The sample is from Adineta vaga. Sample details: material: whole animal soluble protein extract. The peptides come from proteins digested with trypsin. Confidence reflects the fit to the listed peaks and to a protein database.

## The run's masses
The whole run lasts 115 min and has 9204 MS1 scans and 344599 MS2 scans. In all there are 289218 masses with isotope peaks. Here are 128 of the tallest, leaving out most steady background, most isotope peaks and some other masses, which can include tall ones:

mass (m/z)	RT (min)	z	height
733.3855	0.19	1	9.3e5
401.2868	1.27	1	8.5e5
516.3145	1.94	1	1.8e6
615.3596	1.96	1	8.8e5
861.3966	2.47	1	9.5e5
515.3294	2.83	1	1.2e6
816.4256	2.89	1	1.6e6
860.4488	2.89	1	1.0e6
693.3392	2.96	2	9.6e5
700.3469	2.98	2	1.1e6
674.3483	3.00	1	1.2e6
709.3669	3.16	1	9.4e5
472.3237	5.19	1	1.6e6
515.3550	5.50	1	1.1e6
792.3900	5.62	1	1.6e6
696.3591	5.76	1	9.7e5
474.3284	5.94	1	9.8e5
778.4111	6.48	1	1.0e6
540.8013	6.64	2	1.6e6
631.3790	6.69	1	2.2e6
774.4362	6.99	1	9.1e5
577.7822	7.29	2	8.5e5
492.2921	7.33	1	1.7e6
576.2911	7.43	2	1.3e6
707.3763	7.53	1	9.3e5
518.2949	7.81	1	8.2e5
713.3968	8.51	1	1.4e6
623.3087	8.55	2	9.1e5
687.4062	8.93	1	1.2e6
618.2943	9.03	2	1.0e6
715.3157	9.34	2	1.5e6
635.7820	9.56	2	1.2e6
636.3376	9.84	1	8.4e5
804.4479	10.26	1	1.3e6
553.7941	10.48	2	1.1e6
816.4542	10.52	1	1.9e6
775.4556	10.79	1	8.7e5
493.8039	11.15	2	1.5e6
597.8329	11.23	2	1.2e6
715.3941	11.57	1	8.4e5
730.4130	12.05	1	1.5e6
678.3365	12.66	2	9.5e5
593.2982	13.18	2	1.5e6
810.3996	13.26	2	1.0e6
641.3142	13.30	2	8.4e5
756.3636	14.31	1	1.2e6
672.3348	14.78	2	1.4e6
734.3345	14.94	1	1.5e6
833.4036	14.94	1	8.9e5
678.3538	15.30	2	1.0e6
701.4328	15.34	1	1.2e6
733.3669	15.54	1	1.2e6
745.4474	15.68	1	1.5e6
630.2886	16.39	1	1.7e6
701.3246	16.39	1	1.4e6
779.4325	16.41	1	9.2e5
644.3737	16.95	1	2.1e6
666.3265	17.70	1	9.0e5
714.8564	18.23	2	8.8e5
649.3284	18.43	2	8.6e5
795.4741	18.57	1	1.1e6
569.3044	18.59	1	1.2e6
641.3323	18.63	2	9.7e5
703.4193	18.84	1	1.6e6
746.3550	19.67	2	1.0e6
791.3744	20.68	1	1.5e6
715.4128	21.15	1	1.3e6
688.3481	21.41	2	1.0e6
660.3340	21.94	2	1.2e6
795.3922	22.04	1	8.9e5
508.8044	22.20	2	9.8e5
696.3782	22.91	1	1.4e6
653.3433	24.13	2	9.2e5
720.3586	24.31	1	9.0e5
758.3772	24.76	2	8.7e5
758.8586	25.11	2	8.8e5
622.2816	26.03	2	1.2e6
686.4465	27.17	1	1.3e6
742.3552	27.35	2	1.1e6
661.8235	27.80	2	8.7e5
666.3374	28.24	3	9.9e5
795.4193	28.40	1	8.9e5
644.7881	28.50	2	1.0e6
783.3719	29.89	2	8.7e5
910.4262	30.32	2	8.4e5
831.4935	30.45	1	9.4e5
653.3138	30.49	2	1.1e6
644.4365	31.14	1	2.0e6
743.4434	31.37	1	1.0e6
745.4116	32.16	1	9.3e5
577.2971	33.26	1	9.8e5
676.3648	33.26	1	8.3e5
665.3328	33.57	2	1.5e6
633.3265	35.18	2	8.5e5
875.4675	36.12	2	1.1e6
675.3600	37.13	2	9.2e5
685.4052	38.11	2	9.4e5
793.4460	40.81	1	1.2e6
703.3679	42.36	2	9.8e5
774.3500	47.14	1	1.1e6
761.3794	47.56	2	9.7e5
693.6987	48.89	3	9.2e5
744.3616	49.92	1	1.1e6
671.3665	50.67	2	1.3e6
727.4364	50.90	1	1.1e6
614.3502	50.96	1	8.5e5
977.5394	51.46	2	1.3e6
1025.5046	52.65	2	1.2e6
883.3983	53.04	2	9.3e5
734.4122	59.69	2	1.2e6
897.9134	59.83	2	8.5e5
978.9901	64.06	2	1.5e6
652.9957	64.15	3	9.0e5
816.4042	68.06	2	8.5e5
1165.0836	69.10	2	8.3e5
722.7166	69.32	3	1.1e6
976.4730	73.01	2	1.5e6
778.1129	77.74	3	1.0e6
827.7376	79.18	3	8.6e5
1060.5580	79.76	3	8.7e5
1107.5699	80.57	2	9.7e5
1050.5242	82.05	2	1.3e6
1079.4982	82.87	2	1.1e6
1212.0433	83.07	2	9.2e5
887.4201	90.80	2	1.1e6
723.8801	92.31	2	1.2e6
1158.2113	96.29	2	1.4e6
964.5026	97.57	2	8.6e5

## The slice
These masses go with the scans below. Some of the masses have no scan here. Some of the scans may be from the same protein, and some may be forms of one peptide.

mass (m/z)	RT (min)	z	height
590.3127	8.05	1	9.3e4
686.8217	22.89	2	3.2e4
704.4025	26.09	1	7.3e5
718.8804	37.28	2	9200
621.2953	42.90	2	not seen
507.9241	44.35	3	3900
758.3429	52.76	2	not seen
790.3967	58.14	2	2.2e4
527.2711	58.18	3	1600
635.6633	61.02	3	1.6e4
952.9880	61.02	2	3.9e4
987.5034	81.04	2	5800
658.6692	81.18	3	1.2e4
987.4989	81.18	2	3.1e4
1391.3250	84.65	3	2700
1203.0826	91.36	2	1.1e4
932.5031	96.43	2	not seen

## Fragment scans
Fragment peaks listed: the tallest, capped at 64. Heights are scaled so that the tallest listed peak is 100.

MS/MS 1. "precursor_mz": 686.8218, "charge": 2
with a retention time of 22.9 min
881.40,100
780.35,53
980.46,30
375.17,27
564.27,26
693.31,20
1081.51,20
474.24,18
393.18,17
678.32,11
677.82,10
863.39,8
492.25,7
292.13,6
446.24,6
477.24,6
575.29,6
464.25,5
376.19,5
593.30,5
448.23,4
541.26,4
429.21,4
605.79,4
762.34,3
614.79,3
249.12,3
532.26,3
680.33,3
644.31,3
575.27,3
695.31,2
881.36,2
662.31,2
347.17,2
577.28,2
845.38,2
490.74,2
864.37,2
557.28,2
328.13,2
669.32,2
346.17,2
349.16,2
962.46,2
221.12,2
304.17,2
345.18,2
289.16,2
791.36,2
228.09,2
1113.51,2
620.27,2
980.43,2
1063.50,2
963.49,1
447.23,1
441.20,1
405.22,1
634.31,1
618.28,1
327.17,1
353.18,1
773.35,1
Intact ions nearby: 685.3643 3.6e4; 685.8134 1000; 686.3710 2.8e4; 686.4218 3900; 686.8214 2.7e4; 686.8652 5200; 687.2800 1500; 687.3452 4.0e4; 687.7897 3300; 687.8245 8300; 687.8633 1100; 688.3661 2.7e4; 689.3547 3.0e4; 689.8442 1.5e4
Suggested sequence: no peptide assigned

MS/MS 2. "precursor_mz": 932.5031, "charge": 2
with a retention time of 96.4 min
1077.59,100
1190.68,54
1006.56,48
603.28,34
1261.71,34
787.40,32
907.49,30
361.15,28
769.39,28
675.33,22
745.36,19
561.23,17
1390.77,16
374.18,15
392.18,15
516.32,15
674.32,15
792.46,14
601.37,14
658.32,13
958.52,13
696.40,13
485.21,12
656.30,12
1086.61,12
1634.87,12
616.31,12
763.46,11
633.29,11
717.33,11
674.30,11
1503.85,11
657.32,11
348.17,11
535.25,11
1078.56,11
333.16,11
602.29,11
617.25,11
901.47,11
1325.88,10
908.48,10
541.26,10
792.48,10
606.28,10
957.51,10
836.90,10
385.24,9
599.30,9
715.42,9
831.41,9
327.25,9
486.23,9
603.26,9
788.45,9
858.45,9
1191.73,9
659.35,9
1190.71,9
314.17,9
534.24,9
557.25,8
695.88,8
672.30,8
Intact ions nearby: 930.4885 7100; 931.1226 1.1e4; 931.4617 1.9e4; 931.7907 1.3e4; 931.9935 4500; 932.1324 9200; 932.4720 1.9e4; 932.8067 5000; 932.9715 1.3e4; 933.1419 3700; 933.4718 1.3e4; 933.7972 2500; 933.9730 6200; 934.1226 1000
Suggested sequence: TQMLEALAVDLYVLER
Chance of being right: 99%
Competing matches: -
From: non-specific serine/threonine protein kinase (EDS130_LOCUS8016, A0A813XA74, Adineta ricciae)
Peaks accounted for:
1077.59,100 "y9"
1190.68,54 "y10"
1006.56,48 "y8"
603.28,34 "b5"
1261.71,34 "y11"
787.40,32 "b7"
907.49,30 "y7"
361.15,28 "b3"
769.39,28 "b7-H2O"
675.33,22 "?"
745.36,19 "?"
561.23,17 "?"
1390.77,16 "y12"
374.18,15 "MLE internal"
392.18,15 "DLY internal"
516.32,15 "y4"
674.32,15 "b6"
792.46,14 "y6"
601.37,14 "?"
658.32,13 "?"
958.52,13 "?"
696.40,13 "?"
485.21,12 "?"
656.30,12 "b6-H2O"
1086.61,12 "?"
1634.87,12 "y14"
616.31,12 "?"
763.46,11 "?"
633.29,11 "?"
717.33,11 "?"
674.30,11 "?"
1503.85,11 "y13"
657.32,11 "?"
348.17,11 "?"
535.25,11 "?"
1078.56,11 "?"
333.16,11 "a3"
602.29,11 "?"
617.25,11 "?"
901.47,11 "?"
1325.88,10 "?"
908.48,10 "?"
541.26,10 "?"
792.48,10 "?"
606.28,10 "?"
957.51,10 "b9"
836.90,10 "?"
385.24,9 "?"
599.30,9 "?"
715.42,9 "?"
831.41,9 "?"
327.25,9 "?"
486.23,9 "?"
603.26,9 "?"
788.45,9 "?"
858.45,9 "b8"
1191.73,9 "?"
659.35,9 "?"
1190.71,9 "?"
314.17,9 "LEA internal"
534.24,9 "?"
557.25,8 "?"
695.88,8 "y12²⁺"
672.30,8 "?"

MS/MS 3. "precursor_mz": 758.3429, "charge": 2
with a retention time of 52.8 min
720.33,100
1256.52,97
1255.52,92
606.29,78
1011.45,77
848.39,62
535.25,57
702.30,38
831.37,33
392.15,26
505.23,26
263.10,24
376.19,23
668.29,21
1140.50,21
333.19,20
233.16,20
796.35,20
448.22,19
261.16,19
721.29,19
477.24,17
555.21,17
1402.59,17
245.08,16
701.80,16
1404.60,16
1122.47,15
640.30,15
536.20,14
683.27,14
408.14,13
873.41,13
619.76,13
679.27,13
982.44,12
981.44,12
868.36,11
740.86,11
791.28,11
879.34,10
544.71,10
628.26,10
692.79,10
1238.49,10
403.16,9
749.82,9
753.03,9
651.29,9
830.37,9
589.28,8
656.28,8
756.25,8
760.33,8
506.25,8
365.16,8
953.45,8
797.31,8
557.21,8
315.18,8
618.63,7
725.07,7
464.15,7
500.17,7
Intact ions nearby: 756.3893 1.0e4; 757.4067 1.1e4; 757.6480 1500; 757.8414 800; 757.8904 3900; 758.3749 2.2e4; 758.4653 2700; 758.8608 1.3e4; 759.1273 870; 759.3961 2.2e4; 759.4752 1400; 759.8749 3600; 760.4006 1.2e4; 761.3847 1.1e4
Suggested sequence: no reliable match

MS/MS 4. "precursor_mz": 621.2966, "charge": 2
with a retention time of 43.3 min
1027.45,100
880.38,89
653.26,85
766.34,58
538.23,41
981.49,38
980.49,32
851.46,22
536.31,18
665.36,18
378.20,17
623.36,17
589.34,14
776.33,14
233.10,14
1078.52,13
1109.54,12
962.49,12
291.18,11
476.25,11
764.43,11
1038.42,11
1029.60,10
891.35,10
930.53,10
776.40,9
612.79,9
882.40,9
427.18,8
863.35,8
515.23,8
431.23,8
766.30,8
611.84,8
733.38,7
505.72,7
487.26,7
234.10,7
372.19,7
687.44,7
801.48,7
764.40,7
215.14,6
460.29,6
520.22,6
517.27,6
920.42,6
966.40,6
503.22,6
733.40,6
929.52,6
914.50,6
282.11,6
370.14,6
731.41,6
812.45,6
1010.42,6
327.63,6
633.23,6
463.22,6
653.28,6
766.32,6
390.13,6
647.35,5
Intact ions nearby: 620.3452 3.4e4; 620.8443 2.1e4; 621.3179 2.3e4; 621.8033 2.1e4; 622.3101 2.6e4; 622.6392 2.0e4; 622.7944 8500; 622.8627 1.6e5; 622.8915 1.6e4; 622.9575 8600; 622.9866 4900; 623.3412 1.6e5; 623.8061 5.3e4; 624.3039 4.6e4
Suggested sequence: TLFNIDC[Carbamidomethyl]SSGK
Chance of being right: 99%
Competing matches: -
From: NAD(P)(+)--arginine ADP-ribosyltransferase (EDS130_LOCUS24499, A0A814VAB3, Adineta ricciae)
Peaks accounted for:
1027.45,100 "y9"
880.38,89 "y8"
653.26,85 "y6"
766.34,58 "y7"
538.23,41 "y5"
981.49,38 "?"
980.49,32 "?"
851.46,22 "?"
536.31,18 "?"
665.36,18 "?"
378.20,17 "y4"
623.36,17 "?"
589.34,14 "b5"
776.33,14 "?"
233.10,14 "?"
1078.52,13 "?"
1109.54,12 "?"
962.49,12 "?"
291.18,11 "?"
476.25,11 "b4"
764.43,11 "?"
1038.42,11 "?"
1029.60,10 "?"
891.35,10 "?"
930.53,10 "?"
776.40,9 "?"
612.79,9 "p-NH3²⁺"
882.40,9 "?"
427.18,8 "?"
863.35,8 "y8-NH3"
515.23,8 "?"
431.23,8 "?"
766.30,8 "?"
611.84,8 "?"
733.38,7 "?"
505.72,7 "y9-NH3²⁺"
487.26,7 "?"
234.10,7 "?"
372.19,7 "?"
687.44,7 "?"
801.48,7 "?"
764.40,7 "?"
215.14,6 "b2"
460.29,6 "?"
520.22,6 "y5-H2O"
517.27,6 "?"
920.42,6 "?"
966.40,6 "?"
503.22,6 "?"
733.40,6 "?"
929.52,6 "?"
914.50,6 "?"
282.11,6 "?"
370.14,6 "?"
731.41,6 "?"
812.45,6 "?"
1010.42,6 "y9-NH3"
327.63,6 "?"
633.23,6 "?"
463.22,6 "?"
653.28,6 "?"
766.32,6 "?"
390.13,6 "?"
647.35,5 "?"
Apparently also in the isolation window: MEESIDFIEK (2+, m/z 620.79): b3 at 390.13 | y4 at 536.31 | y6 at 764.43 | y7 at 851.46 | y8 at 980.49 | y9 at 1109.54

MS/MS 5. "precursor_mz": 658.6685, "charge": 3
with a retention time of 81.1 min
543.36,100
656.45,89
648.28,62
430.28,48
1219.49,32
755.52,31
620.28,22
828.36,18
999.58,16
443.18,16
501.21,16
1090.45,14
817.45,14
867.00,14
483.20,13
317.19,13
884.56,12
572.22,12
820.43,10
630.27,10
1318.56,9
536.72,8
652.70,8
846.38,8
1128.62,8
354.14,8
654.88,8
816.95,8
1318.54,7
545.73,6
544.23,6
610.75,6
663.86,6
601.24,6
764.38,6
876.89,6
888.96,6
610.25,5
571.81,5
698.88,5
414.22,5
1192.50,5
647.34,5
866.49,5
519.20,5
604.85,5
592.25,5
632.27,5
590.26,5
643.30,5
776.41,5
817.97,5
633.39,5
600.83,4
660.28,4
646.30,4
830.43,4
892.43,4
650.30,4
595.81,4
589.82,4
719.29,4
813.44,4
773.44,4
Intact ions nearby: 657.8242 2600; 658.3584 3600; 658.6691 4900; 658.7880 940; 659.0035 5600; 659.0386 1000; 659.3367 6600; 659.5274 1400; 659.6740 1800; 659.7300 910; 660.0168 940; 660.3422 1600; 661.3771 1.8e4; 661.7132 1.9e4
Suggested sequence: EHSFFPTEDEVLLIAAR
Chance of being right: 99%
Competing matches: -
From: NAD(P)(+)--arginine ADP-ribosyltransferase (EDS130_LOCUS24499, A0A814VAB3, Adineta ricciae)
Peaks accounted for:
543.36,100 "y5"
656.45,89 "y6"
648.28,62 "b5"
430.28,48 "y4"
1219.49,32 "b10"
755.52,31 "y7"
620.28,22 "a5"
828.36,18 "b7-H2O"
999.58,16 "y9"
443.18,16 "PTED internal"
501.21,16 "b4"
1090.45,14 "b9"
817.45,14 "?"
867.00,14 "?"
483.20,13 "b4-H2O"
317.19,13 "y3"
884.56,12 "y8"
572.22,12 "PTEDE internal"
820.43,10 "?"
630.27,10 "b5-H2O"
1318.56,9 "b11"
536.72,8 "b9-H2O²⁺"
652.70,8 "?"
846.38,8 "b7"
1128.62,8 "y10"
354.14,8 "b3"
654.88,8 "?"
816.95,8 "?"
1318.54,7 "?"
545.73,6 "b9²⁺"
544.23,6 "?"
610.75,6 "?"
663.86,6 "y12²⁺"
601.24,6 "b10-H2O²⁺"
764.38,6 "?"
876.89,6 "?"
888.96,6 "?"
610.25,5 "b10²⁺"
571.81,5 "?"
698.88,5 "?"
414.22,5 "?"
1192.50,5 "?"
647.34,5 "?"
866.49,5 "?"
519.20,5 "?"
604.85,5 "?"
592.25,5 "?"
632.27,5 "?"
590.26,5 "?"
643.30,5 "?"
776.41,5 "?"
817.97,5 "?"
633.39,5 "?"
600.83,4 "?"
660.28,4 "?"
646.30,4 "?"
830.43,4 "?"
892.43,4 "?"
650.30,4 "?"
595.81,4 "?"
589.82,4 "?"
719.29,4 "?"
813.44,4 "?"
773.44,4 "?"

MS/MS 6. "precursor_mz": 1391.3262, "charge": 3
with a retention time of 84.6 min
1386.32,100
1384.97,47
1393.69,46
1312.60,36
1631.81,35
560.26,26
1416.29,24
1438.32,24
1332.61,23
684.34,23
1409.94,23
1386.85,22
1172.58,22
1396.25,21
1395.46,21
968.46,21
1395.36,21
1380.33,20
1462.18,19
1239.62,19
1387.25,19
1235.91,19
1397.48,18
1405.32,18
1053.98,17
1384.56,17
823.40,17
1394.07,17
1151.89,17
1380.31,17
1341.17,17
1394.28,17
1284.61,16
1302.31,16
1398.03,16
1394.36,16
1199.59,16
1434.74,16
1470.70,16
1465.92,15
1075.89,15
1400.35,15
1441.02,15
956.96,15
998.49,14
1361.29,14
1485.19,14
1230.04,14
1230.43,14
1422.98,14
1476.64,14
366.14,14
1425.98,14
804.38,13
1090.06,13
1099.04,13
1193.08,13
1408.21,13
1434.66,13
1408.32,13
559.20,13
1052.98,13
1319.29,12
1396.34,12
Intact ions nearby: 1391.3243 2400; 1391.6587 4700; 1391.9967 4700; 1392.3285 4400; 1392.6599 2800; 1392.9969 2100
Suggested sequence: no confident match

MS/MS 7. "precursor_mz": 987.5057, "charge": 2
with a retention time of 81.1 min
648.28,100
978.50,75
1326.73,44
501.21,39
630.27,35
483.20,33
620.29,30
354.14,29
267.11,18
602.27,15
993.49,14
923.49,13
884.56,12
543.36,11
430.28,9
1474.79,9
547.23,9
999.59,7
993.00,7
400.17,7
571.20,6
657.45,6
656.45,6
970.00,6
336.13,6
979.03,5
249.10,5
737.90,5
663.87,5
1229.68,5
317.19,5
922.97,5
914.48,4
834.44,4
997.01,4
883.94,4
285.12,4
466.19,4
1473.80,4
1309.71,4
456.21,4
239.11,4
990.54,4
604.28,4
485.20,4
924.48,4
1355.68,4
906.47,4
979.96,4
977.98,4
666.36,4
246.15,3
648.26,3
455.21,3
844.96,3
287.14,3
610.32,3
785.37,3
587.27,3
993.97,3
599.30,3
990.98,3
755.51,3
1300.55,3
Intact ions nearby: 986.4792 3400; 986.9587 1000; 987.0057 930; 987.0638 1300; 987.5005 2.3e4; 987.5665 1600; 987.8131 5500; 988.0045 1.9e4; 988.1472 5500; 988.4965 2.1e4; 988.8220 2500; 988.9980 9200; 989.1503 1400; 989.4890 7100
The same neutral mass as scan 5, at another charge and at about the same time. The peaks in common include scan 5's y3, y4, y5, y6, y7, y8, y9 and y12²⁺.
Suggested sequence: EHSFFPTEDEVLLIAAR
Chance of being right: 99%
Competing matches: -
From: NAD(P)(+)--arginine ADP-ribosyltransferase (EDS130_LOCUS24499, A0A814VAB3, Adineta ricciae)
Peaks accounted for:
648.28,100 "b5"
978.50,75 "p-H2O²⁺"
1326.73,44 "y12"
501.21,39 "b4"
630.27,35 "b5-H2O"
483.20,33 "b4-H2O"
620.29,30 "a5"
354.14,29 "b3"
267.11,18 "b2"
602.27,15 "?"
993.49,14 "?"
923.49,13 "?"
884.56,12 "y8"
543.36,11 "y5"
430.28,9 "y4"
1474.79,9 "?"
547.23,9 "?"
999.59,7 "y9"
993.00,7 "?"
400.17,7 "?"
571.20,6 "?"
657.45,6 "?"
656.45,6 "y6"
970.00,6 "?"
336.13,6 "b3-H2O"
979.03,5 "?"
249.10,5 "b2-H2O"
737.90,5 "?"
663.87,5 "y12²⁺"
1229.68,5 "y11"
317.19,5 "y3"
922.97,5 "y16²⁺"
914.48,4 "y16-NH3²⁺"
834.44,4 "?"
997.01,4 "?"
883.94,4 "?"
285.12,4 "?"
466.19,4 "?"
1473.80,4 "y13"
1309.71,4 "y12-NH3"
456.21,4 "?"
239.11,4 "a2"
990.54,4 "?"
604.28,4 "?"
485.20,4 "?"
924.48,4 "?"
1355.68,4 "?"
906.47,4 "?"
979.96,4 "?"
977.98,4 "?"
666.36,4 "?"
246.15,3 "y2"
648.26,3 "?"
455.21,3 "?"
844.96,3 "?"
287.14,3 "?"
610.32,3 "?"
785.37,3 "?"
587.27,3 "?"
993.97,3 "?"
599.30,3 "?"
990.98,3 "?"
755.51,3 "y7"
1300.55,3 "b11-H2O"

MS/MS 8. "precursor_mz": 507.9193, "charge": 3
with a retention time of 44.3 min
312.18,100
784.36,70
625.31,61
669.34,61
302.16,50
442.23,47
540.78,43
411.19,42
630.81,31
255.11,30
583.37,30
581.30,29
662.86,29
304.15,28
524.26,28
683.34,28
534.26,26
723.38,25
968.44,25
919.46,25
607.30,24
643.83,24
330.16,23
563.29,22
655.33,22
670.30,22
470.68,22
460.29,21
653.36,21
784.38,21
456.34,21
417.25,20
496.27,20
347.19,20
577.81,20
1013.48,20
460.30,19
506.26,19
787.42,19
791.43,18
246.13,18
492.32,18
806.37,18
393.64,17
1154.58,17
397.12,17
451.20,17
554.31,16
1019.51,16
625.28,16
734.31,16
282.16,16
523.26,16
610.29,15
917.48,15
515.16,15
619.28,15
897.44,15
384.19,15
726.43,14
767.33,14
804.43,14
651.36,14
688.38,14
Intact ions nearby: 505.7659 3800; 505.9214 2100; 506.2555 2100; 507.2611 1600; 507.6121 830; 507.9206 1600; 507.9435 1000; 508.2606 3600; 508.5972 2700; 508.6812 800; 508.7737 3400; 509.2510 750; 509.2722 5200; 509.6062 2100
Suggested sequence: HLC[Carbamidomethyl]LTLDDIEHR
Chance of being right: 99%
Competing matches: -
From: Jumonji domain-containing protein 4 (BJG266_LOCUS38428, A0A815LV72, Adineta steineri)
Peaks accounted for:
312.18,100 "y2"
784.36,70 "y6"
625.31,61 "b5"
669.34,61 "y5"
302.16,50 "?"
442.23,47 "?"
540.78,43 "?"
411.19,42 "b3"
630.81,31 "?"
255.11,30 "?"
583.37,30 "?"
581.30,29 "?"
662.86,29 "?"
304.15,28 "b5-H2O²⁺"
524.26,28 "b4"
683.34,28 "?"
534.26,26 "?"
723.38,25 "?"
968.44,25 "b8"
919.46,25 "?"
607.30,24 "b5-H2O"
643.83,24 "?"
330.16,23 "?"
563.29,22 "?"
655.33,22 "?"
670.30,22 "?"
470.68,22 "?"
460.29,21 "?"
653.36,21 "?"
784.38,21 "?"
456.34,21 "?"
417.25,20 "?"
496.27,20 "a4"
347.19,20 "?"
577.81,20 "?"
1013.48,20 "?"
460.30,19 "?"
506.26,19 "b4-H2O"
787.42,19 "?"
791.43,18 "?"
246.13,18 "?"
492.32,18 "?"
806.37,18 "?"
393.64,17 "?"
1154.58,17 "?"
397.12,17 "?"
451.20,17 "?"
554.31,16 "y4"
1019.51,16 "?"
625.28,16 "?"
734.31,16 "?"
282.16,16 "?"
523.26,16 "?"
610.29,15 "?"
917.48,15 "?"
515.16,15 "?"
619.28,15 "?"
897.44,15 "y7"
384.19,15 "?"
726.43,14 "?"
767.33,14 "y6-NH3"
804.43,14 "?"
651.36,14 "?"
688.38,14 "?"

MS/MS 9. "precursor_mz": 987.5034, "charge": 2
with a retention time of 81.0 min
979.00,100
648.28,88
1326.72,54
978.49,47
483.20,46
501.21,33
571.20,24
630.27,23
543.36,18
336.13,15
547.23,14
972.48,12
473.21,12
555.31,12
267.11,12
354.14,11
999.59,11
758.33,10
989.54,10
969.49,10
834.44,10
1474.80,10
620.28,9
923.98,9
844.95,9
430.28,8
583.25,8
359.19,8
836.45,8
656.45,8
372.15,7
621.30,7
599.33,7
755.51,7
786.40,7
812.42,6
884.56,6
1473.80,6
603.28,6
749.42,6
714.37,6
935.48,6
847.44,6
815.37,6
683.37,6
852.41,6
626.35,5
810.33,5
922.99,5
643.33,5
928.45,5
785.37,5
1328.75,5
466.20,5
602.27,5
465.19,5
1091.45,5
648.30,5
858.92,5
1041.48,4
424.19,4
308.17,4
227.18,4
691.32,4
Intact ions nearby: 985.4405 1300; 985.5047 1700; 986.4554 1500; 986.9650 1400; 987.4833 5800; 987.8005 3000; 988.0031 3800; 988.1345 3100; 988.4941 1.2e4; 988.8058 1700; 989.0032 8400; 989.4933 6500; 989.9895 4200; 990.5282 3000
The same precursor as scan 7 and at about the same time. Shared peaks include scan 7's y5, y6, y7, y8, y9, y12, y13 and y16²⁺.
Suggested sequence: EHSFFPTEDEVLLIAAR
Chance of being right: 99%
Competing matches: -
From: NAD(P)(+)--arginine ADP-ribosyltransferase (EDS130_LOCUS24499, A0A814VAB3, Adineta ricciae)
Peaks accounted for:
979.00,100 "p-NH3²⁺"
648.28,88 "b5"
1326.72,54 "y12"
978.49,47 "p-H2O²⁺"
483.20,46 "b4-H2O"
501.21,33 "b4"
571.20,24 "?"
630.27,23 "b5-H2O"
543.36,18 "y5"
336.13,15 "b3-H2O"
547.23,14 "?"
972.48,12 "?"
473.21,12 "a4"
555.31,12 "?"
267.11,12 "b2"
354.14,11 "b3"
999.59,11 "y9"
758.33,10 "?"
989.54,10 "?"
969.49,10 "?"
834.44,10 "?"
1474.80,10 "y13 M+1"
620.28,9 "a5"
923.98,9 "?"
844.95,9 "?"
430.28,8 "y4"
583.25,8 "?"
359.19,8 "?"
836.45,8 "?"
656.45,8 "y6"
372.15,7 "?"
621.30,7 "?"
599.33,7 "?"
755.51,7 "y7"
786.40,7 "?"
812.42,6 "?"
884.56,6 "y8"
1473.80,6 "y13"
603.28,6 "?"
749.42,6 "?"
714.37,6 "?"
935.48,6 "?"
847.44,6 "?"
815.37,6 "?"
683.37,6 "?"
852.41,6 "?"
626.35,5 "?"
810.33,5 "?"
922.99,5 "y16²⁺"
643.33,5 "?"
928.45,5 "?"
785.37,5 "?"
1328.75,5 "?"
466.20,5 "?"
602.27,5 "?"
465.19,5 "?"
1091.45,5 "?"
648.30,5 "?"
858.92,5 "?"
1041.48,4 "?"
424.19,4 "?"
308.17,4 "?"
227.18,4 "LL internal"
691.32,4 "?"

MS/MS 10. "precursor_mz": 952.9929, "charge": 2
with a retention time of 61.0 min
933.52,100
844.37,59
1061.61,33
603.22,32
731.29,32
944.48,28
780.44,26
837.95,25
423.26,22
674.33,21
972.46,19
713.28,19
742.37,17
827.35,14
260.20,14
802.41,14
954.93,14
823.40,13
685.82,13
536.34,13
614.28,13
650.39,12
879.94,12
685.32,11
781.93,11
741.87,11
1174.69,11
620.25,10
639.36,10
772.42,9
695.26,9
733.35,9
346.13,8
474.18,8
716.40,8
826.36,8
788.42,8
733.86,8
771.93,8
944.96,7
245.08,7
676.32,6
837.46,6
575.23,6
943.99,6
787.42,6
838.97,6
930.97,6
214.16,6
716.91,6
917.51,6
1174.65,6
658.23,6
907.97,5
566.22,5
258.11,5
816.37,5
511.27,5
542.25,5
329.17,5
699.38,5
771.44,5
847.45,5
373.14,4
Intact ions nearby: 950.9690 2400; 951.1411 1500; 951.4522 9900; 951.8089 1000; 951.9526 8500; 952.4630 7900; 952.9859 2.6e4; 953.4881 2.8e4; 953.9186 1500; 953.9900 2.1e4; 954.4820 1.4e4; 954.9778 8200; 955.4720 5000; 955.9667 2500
Suggested sequence: TEDQEQLKPWNLYLK
Chance of being right: 99%
Competing matches: -
From: NAD(P)(+)--arginine ADP-ribosyltransferase (EDS130_LOCUS24499, A0A814VAB3, Adineta ricciae)
Peaks accounted for:
933.52,100 "y7"
844.37,59 "b7"
1061.61,33 "y8"
603.22,32 "b5"
731.29,32 "b6"
944.48,28 "p-NH3²⁺"
780.44,26 "y12²⁺"
837.95,25 "y13²⁺"
423.26,22 "y3"
674.33,21 "PWNLY internal"
972.46,19 "b8"
713.28,19 "b6-H2O"
742.37,17 "b12²⁺ M+1"
827.35,14 "b7-NH3"
260.20,14 "y2"
802.41,14 "?"
954.93,14 "?"
823.40,13 "b13²⁺"
685.82,13 "b11²⁺ M+1"
536.34,13 "y4"
614.28,13 "?"
650.39,12 "y5"
879.94,12 "b14²⁺"
685.32,11 "b11²⁺"
781.93,11 "?"
741.87,11 "b12²⁺"
1174.69,11 "y9"
620.25,10 "?"
639.36,10 "?"
772.42,9 "y12-NH3²⁺ M+1"
695.26,9 "?"
733.35,9 "b12-NH3²⁺"
346.13,8 "b3"
474.18,8 "b4"
716.40,8 "y11²⁺"
826.36,8 "b7-H2O"
788.42,8 "?"
733.86,8 "?"
771.93,8 "y12-NH3²⁺"
944.96,7 "?"
245.08,7 "ED internal"
676.32,6 "b11-H2O²⁺"
837.46,6 "?"
575.23,6 "a5"
943.99,6 "p-H2O²⁺"
787.42,6 "PWNLYL internal"
838.97,6 "?"
930.97,6 "?"
214.16,6 "?"
716.91,6 "?"
917.51,6 "?"
1174.65,6 "?"
658.23,6 "?"
907.97,5 "?"
566.22,5 "?"
258.11,5 "QE internal"
816.37,5 "?"
511.27,5 "?"
542.25,5 "?"
329.17,5 "?"
699.38,5 "?"
771.44,5 "?"
847.45,5 "?"
373.14,4 "EDQ internal"

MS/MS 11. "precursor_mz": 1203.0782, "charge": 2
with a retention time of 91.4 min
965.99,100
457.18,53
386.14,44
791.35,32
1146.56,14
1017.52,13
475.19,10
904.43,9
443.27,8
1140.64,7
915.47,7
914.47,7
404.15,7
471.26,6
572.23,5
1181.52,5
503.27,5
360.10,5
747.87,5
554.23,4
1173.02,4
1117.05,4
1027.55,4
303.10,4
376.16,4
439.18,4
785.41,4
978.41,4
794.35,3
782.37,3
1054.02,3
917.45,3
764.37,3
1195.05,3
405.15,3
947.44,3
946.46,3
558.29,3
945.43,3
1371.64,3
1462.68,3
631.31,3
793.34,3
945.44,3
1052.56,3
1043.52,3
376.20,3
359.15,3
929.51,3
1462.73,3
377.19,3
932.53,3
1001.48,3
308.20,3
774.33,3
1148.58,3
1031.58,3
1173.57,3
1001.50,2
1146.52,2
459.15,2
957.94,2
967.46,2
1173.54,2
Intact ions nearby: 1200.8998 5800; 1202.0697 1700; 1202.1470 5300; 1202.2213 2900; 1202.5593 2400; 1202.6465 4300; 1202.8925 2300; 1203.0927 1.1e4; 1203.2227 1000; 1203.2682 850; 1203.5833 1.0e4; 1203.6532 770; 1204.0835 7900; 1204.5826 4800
Suggested sequence: [Formyl]-M[Oxidation]EIAPPVYSNIELIC[Carbamidomethyl]QGAEAR
Chance of being right: 20%
Competing matches: [Formyl]-MEIAP[Oxidation]PVYSNIELIC[Carbamidomethyl]QGAEAR [10%]; [Formyl]-MEIAPP[Oxidation]VYSNIELIC[Carbamidomethyl]QGAEAR [10%]; something unlisted [60%]
These differ only in where the modification sits.
From: non-specific serine/threonine protein kinase (EDS130_LOCUS8016, A0A813XA74, Adineta ricciae), if the peptide is right
Peaks accounted for, taking the likeliest candidate:
965.99,100 "?"
457.18,53 "?"
386.14,44 "?"
791.35,32 "y7"
1146.56,14 "y10"
1017.52,13 "y9"
475.19,10 "?"
904.43,9 "y8"
443.27,8 "?"
1140.64,7 "?"
915.47,7 "?"
914.47,7 "?"
404.15,7 "?"
471.26,6 "?"
572.23,5 "?"
1181.52,5 "?"
503.27,5 "y5"
360.10,5 "?"
747.87,5 "?"
554.23,4 "?"
1173.02,4 "?"
1117.05,4 "?"
1027.55,4 "?"
303.10,4 "?"
376.16,4 "?"
439.18,4 "?"
785.41,4 "?"
978.41,4 "?"
794.35,3 "?"
782.37,3 "b7"
1054.02,3 "?"
917.45,3 "a8"
764.37,3 "b7-H2O"
1195.05,3 "?"
405.15,3 "?"
947.44,3 "?"
946.46,3 "?"
558.29,3 "?"
945.43,3 "?"
1371.64,3 "?"
1462.68,3 "?"
631.31,3 "y6"
793.34,3 "?"
945.44,3 "b8"
1052.56,3 "?"
1043.52,3 "?"
376.20,3 "?"
359.15,3 "?"
929.51,3 "?"
1462.73,3 "?"
377.19,3 "?"
932.53,3 "?"
1001.48,3 "?"
308.20,3 "?"
774.33,3 "y7-NH3"
1148.58,3 "?"
1031.58,3 "?"
1173.57,3 "?"
1001.50,2 "?"
1146.52,2 "b10"
459.15,2 "?"
957.94,2 "?"
967.46,2 "?"
1173.54,2 "?"

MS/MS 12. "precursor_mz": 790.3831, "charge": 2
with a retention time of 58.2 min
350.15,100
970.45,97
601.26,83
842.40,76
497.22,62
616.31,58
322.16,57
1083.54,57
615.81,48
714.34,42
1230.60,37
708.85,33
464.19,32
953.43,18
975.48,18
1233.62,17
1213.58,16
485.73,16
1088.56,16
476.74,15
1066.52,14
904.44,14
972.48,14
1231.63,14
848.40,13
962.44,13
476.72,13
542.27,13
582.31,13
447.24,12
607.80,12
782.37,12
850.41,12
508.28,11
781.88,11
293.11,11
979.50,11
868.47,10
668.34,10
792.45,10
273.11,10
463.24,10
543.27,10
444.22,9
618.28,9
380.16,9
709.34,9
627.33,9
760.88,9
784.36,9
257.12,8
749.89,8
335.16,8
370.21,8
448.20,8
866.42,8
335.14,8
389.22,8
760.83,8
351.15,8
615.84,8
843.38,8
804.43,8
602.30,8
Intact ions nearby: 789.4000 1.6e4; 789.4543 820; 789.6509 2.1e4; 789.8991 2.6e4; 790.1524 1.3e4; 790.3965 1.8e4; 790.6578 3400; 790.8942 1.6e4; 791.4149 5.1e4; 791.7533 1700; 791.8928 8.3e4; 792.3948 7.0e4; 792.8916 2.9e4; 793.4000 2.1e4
Suggested sequence: YWFLQQLHEC[Carbamidomethyl]R
Chance of being right: 99%
Competing matches: -
From: Uncharacterized protein (EDS130_LOCUS663, A0A814A9H4, Adineta ricciae)
Peaks accounted for:
350.15,100 "b2"
970.45,97 "y7"
601.26,83 "y4"
842.40,76 "y6"
497.22,62 "b3"
616.31,58 "y9²⁺ M+1"
322.16,57 "a2"
1083.54,57 "y8"
615.81,48 "y9²⁺"
714.34,42 "y5"
1230.60,37 "y9"
708.85,33 "y10²⁺"
464.19,32 "y3"
953.43,18 "y7-NH3"
975.48,18 "?"
1233.62,17 "?"
1213.58,16 "y9-NH3"
485.73,16 "y7²⁺"
1088.56,16 "?"
476.74,15 "?"
1066.52,14 "y8-NH3"
904.44,14 "?"
972.48,14 "?"
1231.63,14 "?"
848.40,13 "b6-H2O"
962.44,13 "?"
476.72,13 "y7-H2O²⁺"
542.27,13 "y8²⁺"
582.31,13 "?"
447.24,12 "WFL internal"
607.80,12 "?"
782.37,12 "?"
850.41,12 "?"
508.28,11 "?"
781.88,11 "?"
293.11,11 "?"
979.50,11 "b7"
868.47,10 "?"
668.34,10 "?"
792.45,10 "?"
273.11,10 "?"
463.24,10 "?"
543.27,10 "?"
444.22,9 "?"
618.28,9 "?"
380.16,9 "?"
709.34,9 "?"
627.33,9 "?"
760.88,9 "?"
784.36,9 "?"
257.12,8 "?"
749.89,8 "?"
335.16,8 "?"
370.21,8 "?"
448.20,8 "?"
866.42,8 "b6"
335.14,8 "?"
389.22,8 "FLQ internal"
760.83,8 "?"
351.15,8 "?"
615.84,8 "?"
843.38,8 "?"
804.43,8 "?"
602.30,8 "?"

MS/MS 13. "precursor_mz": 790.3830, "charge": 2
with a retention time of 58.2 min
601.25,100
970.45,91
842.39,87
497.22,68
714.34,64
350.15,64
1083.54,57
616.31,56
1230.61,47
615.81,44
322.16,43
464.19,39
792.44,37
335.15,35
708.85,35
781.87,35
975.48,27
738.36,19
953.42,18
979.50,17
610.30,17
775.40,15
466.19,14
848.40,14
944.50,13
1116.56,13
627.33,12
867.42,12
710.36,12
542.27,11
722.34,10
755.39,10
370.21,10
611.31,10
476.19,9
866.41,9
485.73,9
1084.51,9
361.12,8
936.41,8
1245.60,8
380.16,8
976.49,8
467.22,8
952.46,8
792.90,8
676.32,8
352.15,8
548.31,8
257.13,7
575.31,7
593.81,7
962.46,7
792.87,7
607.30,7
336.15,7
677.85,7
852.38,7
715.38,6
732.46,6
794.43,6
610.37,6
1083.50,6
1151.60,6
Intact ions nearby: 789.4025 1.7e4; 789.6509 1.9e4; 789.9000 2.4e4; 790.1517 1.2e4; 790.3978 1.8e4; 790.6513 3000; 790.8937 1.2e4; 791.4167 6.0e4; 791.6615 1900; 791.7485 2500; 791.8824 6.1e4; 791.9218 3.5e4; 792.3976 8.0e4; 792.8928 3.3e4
The same precursor as scan 12 and at about the same time. Shared peaks include scan 12's y6, y7, y7²⁺, y8, y8²⁺, y9, y9²⁺ and y10²⁺.
Suggested sequence: YWFLQQLHEC[Carbamidomethyl]R
Chance of being right: 99%
Competing matches: -
From: Uncharacterized protein (EDS130_LOCUS663, A0A814A9H4, Adineta ricciae)
Peaks accounted for:
601.25,100 "y4"
970.45,91 "y7"
842.39,87 "y6"
497.22,68 "b3"
714.34,64 "y5"
350.15,64 "b2"
1083.54,57 "y8"
616.31,56 "y9²⁺ M+1"
1230.61,47 "y9"
615.81,44 "y9²⁺"
322.16,43 "a2"
464.19,39 "y3"
792.44,37 "?"
335.15,35 "y2"
708.85,35 "y10²⁺"
781.87,35 "p-NH3²⁺"
975.48,27 "?"
738.36,19 "b5"
953.42,18 "y7-NH3"
979.50,17 "b7"
610.30,17 "b4"
775.40,15 "?"
466.19,14 "?"
848.40,14 "b6-H2O"
944.50,13 "?"
1116.56,13 "b8"
627.33,12 "?"
867.42,12 "?"
710.36,12 "?"
542.27,11 "y8²⁺"
722.34,10 "?"
755.39,10 "?"
370.21,10 "LQQ internal"
611.31,10 "?"
476.19,9 "?"
866.41,9 "b6"
485.73,9 "y7²⁺"
1084.51,9 "?"
361.12,8 "?"
936.41,8 "?"
1245.60,8 "b9"
380.16,8 "?"
976.49,8 "?"
467.22,8 "?"
952.46,8 "?"
792.90,8 "?"
676.32,8 "?"
352.15,8 "?"
548.31,8 "?"
257.13,7 "?"
575.31,7 "?"
593.81,7 "?"
962.46,7 "?"
792.87,7 "?"
607.30,7 "y9-NH3²⁺"
336.15,7 "?"
677.85,7 "?"
852.38,7 "?"
715.38,6 "?"
732.46,6 "?"
794.43,6 "?"
610.37,6 "?"
1083.50,6 "?"
1151.60,6 "?"

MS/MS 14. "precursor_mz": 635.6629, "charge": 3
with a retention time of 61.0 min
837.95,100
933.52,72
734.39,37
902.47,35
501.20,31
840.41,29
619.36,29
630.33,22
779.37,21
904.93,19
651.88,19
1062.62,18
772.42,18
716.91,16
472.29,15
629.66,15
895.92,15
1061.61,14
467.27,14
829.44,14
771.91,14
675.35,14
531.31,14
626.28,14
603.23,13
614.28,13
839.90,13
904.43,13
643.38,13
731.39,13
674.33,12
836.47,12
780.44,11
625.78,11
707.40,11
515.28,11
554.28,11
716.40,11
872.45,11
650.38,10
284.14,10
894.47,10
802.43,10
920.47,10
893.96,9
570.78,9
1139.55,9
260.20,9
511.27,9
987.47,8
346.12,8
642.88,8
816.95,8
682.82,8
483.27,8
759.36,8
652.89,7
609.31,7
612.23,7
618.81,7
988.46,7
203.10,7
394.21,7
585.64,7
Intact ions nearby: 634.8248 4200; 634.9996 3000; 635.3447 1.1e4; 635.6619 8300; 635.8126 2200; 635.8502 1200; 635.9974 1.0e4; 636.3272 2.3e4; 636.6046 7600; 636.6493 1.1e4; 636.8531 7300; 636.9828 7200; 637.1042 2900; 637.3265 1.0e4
The same neutral mass as scan 10, in a different charge state and at about the same time. The peaks in common include that scan's b5, y2, y5, y7, y8, y11²⁺, y12²⁺ and y13²⁺.
Suggested sequence: TEDQEQLKPWNLYLK
Chance of being right: 99%
Competing matches: -
From: NAD(P)(+)--arginine ADP-ribosyltransferase (EDS130_LOCUS24499, A0A814VAB3, Adineta ricciae)
Peaks accounted for:
837.95,100 "y13²⁺"
933.52,72 "y7"
734.39,37 "?"
902.47,35 "y14²⁺"
501.20,31 "DQEQ internal"
840.41,29 "?"
619.36,29 "?"
630.33,22 "?"
779.37,21 "?"
904.93,19 "?"
651.88,19 "y10²⁺"
1062.62,18 "y8 M+1"
772.42,18 "?"
716.91,16 "y11²⁺ M+1"
472.29,15 "?"
629.66,15 "p-H2O³⁺"
895.92,15 "?"
1061.61,14 "y8"
467.27,14 "y7²⁺"
829.44,14 "y13-NH3²⁺"
771.91,14 "y12-NH3²⁺"
675.35,14 "?"
531.31,14 "y8²⁺"
626.28,14 "?"
603.23,13 "b5"
614.28,13 "?"
839.90,13 "?"
904.43,13 "?"
643.38,13 "y10-NH3²⁺"
731.39,13 "?"
674.33,12 "PWNLY internal"
836.47,12 "y6"
780.44,11 "y12²⁺"
625.78,11 "?"
707.40,11 "y11-H2O²⁺"
515.28,11 "?"
554.28,11 "?"
716.40,11 "y11²⁺"
872.45,11 "?"
650.38,10 "y5"
284.14,10 "PW internal"
894.47,10 "?"
802.43,10 "?"
920.47,10 "?"
893.96,9 "y14-NH3²⁺"
570.78,9 "?"
1139.55,9 "?"
260.20,9 "y2"
511.27,9 "?"
987.47,8 "?"
346.12,8 "b3"
642.88,8 "?"
816.95,8 "?"
682.82,8 "?"
483.27,8 "?"
759.36,8 "?"
652.89,7 "?"
609.31,7 "?"
612.23,7 "?"
618.81,7 "?"
988.46,7 "?"
203.10,7 "a2"
394.21,7 "?"
585.64,7 "?"

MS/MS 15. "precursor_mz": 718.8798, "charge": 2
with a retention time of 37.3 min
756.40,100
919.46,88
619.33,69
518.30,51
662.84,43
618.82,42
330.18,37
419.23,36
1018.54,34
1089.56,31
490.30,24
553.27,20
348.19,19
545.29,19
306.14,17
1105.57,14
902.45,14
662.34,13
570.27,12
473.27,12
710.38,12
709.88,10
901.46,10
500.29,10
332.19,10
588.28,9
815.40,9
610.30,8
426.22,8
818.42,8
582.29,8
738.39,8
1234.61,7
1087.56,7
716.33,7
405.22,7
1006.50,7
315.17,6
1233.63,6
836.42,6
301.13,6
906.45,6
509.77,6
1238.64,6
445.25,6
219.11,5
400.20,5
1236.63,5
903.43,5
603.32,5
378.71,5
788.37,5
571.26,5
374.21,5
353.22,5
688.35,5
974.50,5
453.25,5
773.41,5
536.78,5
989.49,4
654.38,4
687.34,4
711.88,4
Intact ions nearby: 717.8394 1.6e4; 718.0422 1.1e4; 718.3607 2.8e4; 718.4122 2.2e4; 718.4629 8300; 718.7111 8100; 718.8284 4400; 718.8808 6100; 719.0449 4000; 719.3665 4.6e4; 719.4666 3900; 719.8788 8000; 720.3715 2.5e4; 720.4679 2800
Suggested sequence: LSFAVYHTSVQGK
Chance of being right: 99%
Competing matches: -
From: Uncharacterized protein (EDS130_LOCUS663, A0A814A9H4, Adineta ricciae)
Peaks accounted for:
756.40,100 "y7"
919.46,88 "b8"
619.33,69 "y6"
518.30,51 "b5"
662.84,43 "?"
618.82,42 "y11²⁺"
330.18,37 "b3-H2O"
419.23,36 "b4"
1018.54,34 "y9"
1089.56,31 "y10"
490.30,24 "a5"
553.27,20 "?"
348.19,19 "b3"
545.29,19 "y10²⁺"
306.14,17 "SFA internal"
1105.57,14 "b10"
902.45,14 "y8-NH3"
662.34,13 "y12²⁺"
570.27,12 "?"
473.27,12 "?"
710.38,12 "p-NH3²⁺"
709.88,10 "p-H2O²⁺"
901.46,10 "b8-H2O"
500.29,10 "b5-H2O"
332.19,10 "y3"
588.28,9 "?"
815.40,9 "?"
610.30,8 "y11-NH3²⁺"
426.22,8 "?"
818.42,8 "b7"
582.29,8 "?"
738.39,8 "y7-H2O"
1234.61,7 "?"
1087.56,7 "b10-H2O"
716.33,7 "?"
405.22,7 "?"
1006.50,7 "b9"
315.17,6 "y3-NH3"
1233.63,6 "b11"
836.42,6 "?"
301.13,6 "?"
906.45,6 "?"
509.77,6 "y9²⁺"
1238.64,6 "?"
445.25,6 "?"
219.11,5 "FA internal"
400.20,5 "VYH internal"
1236.63,5 "y11"
903.43,5 "?"
603.32,5 "?"
378.71,5 "y7²⁺"
788.37,5 "?"
571.26,5 "?"
374.21,5 "?"
353.22,5 "?"
688.35,5 "?"
974.50,5 "?"
453.25,5 "?"
773.41,5 "?"
536.78,5 "y10-NH3²⁺"
989.49,4 "?"
654.38,4 "?"
687.34,4 "?"
711.88,4 "?"

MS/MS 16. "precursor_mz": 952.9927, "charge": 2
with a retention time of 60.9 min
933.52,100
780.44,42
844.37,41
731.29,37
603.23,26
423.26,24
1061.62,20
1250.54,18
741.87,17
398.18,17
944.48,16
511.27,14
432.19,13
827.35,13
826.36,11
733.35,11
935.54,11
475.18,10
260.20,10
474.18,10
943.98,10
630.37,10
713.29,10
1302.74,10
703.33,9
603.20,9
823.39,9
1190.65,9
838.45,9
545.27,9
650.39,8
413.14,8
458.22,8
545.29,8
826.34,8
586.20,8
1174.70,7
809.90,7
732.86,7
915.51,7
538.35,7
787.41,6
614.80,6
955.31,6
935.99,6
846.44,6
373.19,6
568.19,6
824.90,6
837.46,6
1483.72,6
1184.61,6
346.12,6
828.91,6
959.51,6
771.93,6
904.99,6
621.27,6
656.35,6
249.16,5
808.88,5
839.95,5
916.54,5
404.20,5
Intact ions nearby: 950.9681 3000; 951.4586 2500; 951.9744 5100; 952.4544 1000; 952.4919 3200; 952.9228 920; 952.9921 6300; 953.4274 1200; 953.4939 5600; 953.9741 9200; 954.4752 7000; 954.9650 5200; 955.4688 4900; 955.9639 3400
Same precursor as scan 10 and at about the same time. Shared peaks include scan 10's b13²⁺, y2, y3, y5, y7, y8, y9 and y12²⁺.
Suggested sequence: TEDQEQLKPWNLYLK
Chance of being right: 99%
Competing matches: -
From: NAD(P)(+)--arginine ADP-ribosyltransferase (EDS130_LOCUS24499, A0A814VAB3, Adineta ricciae)
Peaks accounted for:
933.52,100 "y7"
780.44,42 "y12²⁺"
844.37,41 "b7"
731.29,37 "b6"
603.23,26 "b5"
423.26,24 "y3"
1061.62,20 "y8"
1250.54,18 "?"
741.87,17 "b12²⁺"
398.18,17 "PWN internal"
944.48,16 "p-NH3²⁺"
511.27,14 "PWNL internal"
432.19,13 "?"
827.35,13 "b7-NH3"
826.36,11 "b7-H2O"
733.35,11 "b12-NH3²⁺"
935.54,11 "?"
475.18,10 "?"
260.20,10 "y2"
474.18,10 "?"
943.98,10 "p-H2O²⁺"
630.37,10 "?"
713.29,10 "?"
1302.74,10 "?"
703.33,9 "?"
603.20,9 "?"
823.39,9 "b13²⁺"
1190.65,9 "?"
838.45,9 "?"
545.27,9 "?"
650.39,8 "y5"
413.14,8 "?"
458.22,8 "?"
545.29,8 "?"
826.34,8 "?"
586.20,8 "b5-NH3"
1174.70,7 "y9"
809.90,7 "?"
732.86,7 "b12-H2O²⁺"
915.51,7 "?"
538.35,7 "?"
787.41,6 "?"
614.80,6 "?"
955.31,6 "?"
935.99,6 "?"
846.44,6 "?"
373.19,6 "?"
568.19,6 "?"
824.90,6 "?"
837.46,6 "?"
1483.72,6 "?"
1184.61,6 "?"
346.12,6 "b3"
828.91,6 "?"
959.51,6 "?"
771.93,6 "y12-NH3²⁺"
904.99,6 "?"
621.27,6 "?"
656.35,6 "?"
249.16,5 "?"
808.88,5 "?"
839.95,5 "?"
916.54,5 "?"
404.20,5 "?"

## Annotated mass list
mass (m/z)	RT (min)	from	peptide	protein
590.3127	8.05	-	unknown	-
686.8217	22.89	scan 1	unknown	-
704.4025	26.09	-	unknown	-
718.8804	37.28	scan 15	LSFAVYHTSVQGK	Uncharacterized protein (A0A814A9H4)
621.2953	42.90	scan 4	TLFNIDC[Carbamidomethyl]SSGK	NAD(P)(+)--arginine ADP-ribosyltransferase (A0A814VAB3)
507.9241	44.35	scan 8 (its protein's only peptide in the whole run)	HLC[Carbamidomethyl]LTLDDIEHR	Jumonji domain-containing protein 4 (A0A815LV72) (rests on one peptide)
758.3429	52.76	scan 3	unknown	-
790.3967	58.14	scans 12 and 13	YWFLQQLHEC[Carbamidomethyl]R	Uncharacterized protein (A0A814A9H4)
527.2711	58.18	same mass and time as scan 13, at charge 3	YWFLQQLHEC[Carbamidomethyl]R	Uncharacterized protein (A0A814A9H4)
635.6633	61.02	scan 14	TEDQEQLKPWNLYLK	NAD(P)(+)--arginine ADP-ribosyltransferase (A0A814VAB3)
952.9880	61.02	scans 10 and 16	TEDQEQLKPWNLYLK	NAD(P)(+)--arginine ADP-ribosyltransferase (A0A814VAB3)
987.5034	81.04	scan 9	EHSFFPTEDEVLLIAAR	NAD(P)(+)--arginine ADP-ribosyltransferase (A0A814VAB3)
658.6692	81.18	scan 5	EHSFFPTEDEVLLIAAR	NAD(P)(+)--arginine ADP-ribosyltransferase (A0A814VAB3)
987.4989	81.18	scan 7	EHSFFPTEDEVLLIAAR	NAD(P)(+)--arginine ADP-ribosyltransferase (A0A814VAB3)
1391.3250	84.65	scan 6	unknown	-
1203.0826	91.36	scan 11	[Formyl]-M[Oxidation]EIAPPVYSNIELIC[Carbamidomethyl]QGAEAR (only a guess)	non-specific serine/threonine protein kinase (A0A813XA74), if the peptide is right
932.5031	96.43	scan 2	TQMLEALAVDLYVLER	non-specific serine/threonine protein kinase (A0A813XA74)

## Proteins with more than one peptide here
- Scans 4, 5, 7, 9, 10, 14 and 16: 3 peptides of NAD(P)(+)--arginine ADP-ribosyltransferase (EDS130_LOCUS24499, A0A814VAB3, Adineta ricciae). These scans cover residues 127-141, 203-213 and 217-233 of its 314 residues.
- Scans 12, 13 and 15: 2 peptides of Uncharacterized protein (EDS130_LOCUS663, A0A814A9H4, Adineta ricciae). These scans cover residues 121-131 and 213-225 of its 291 residues.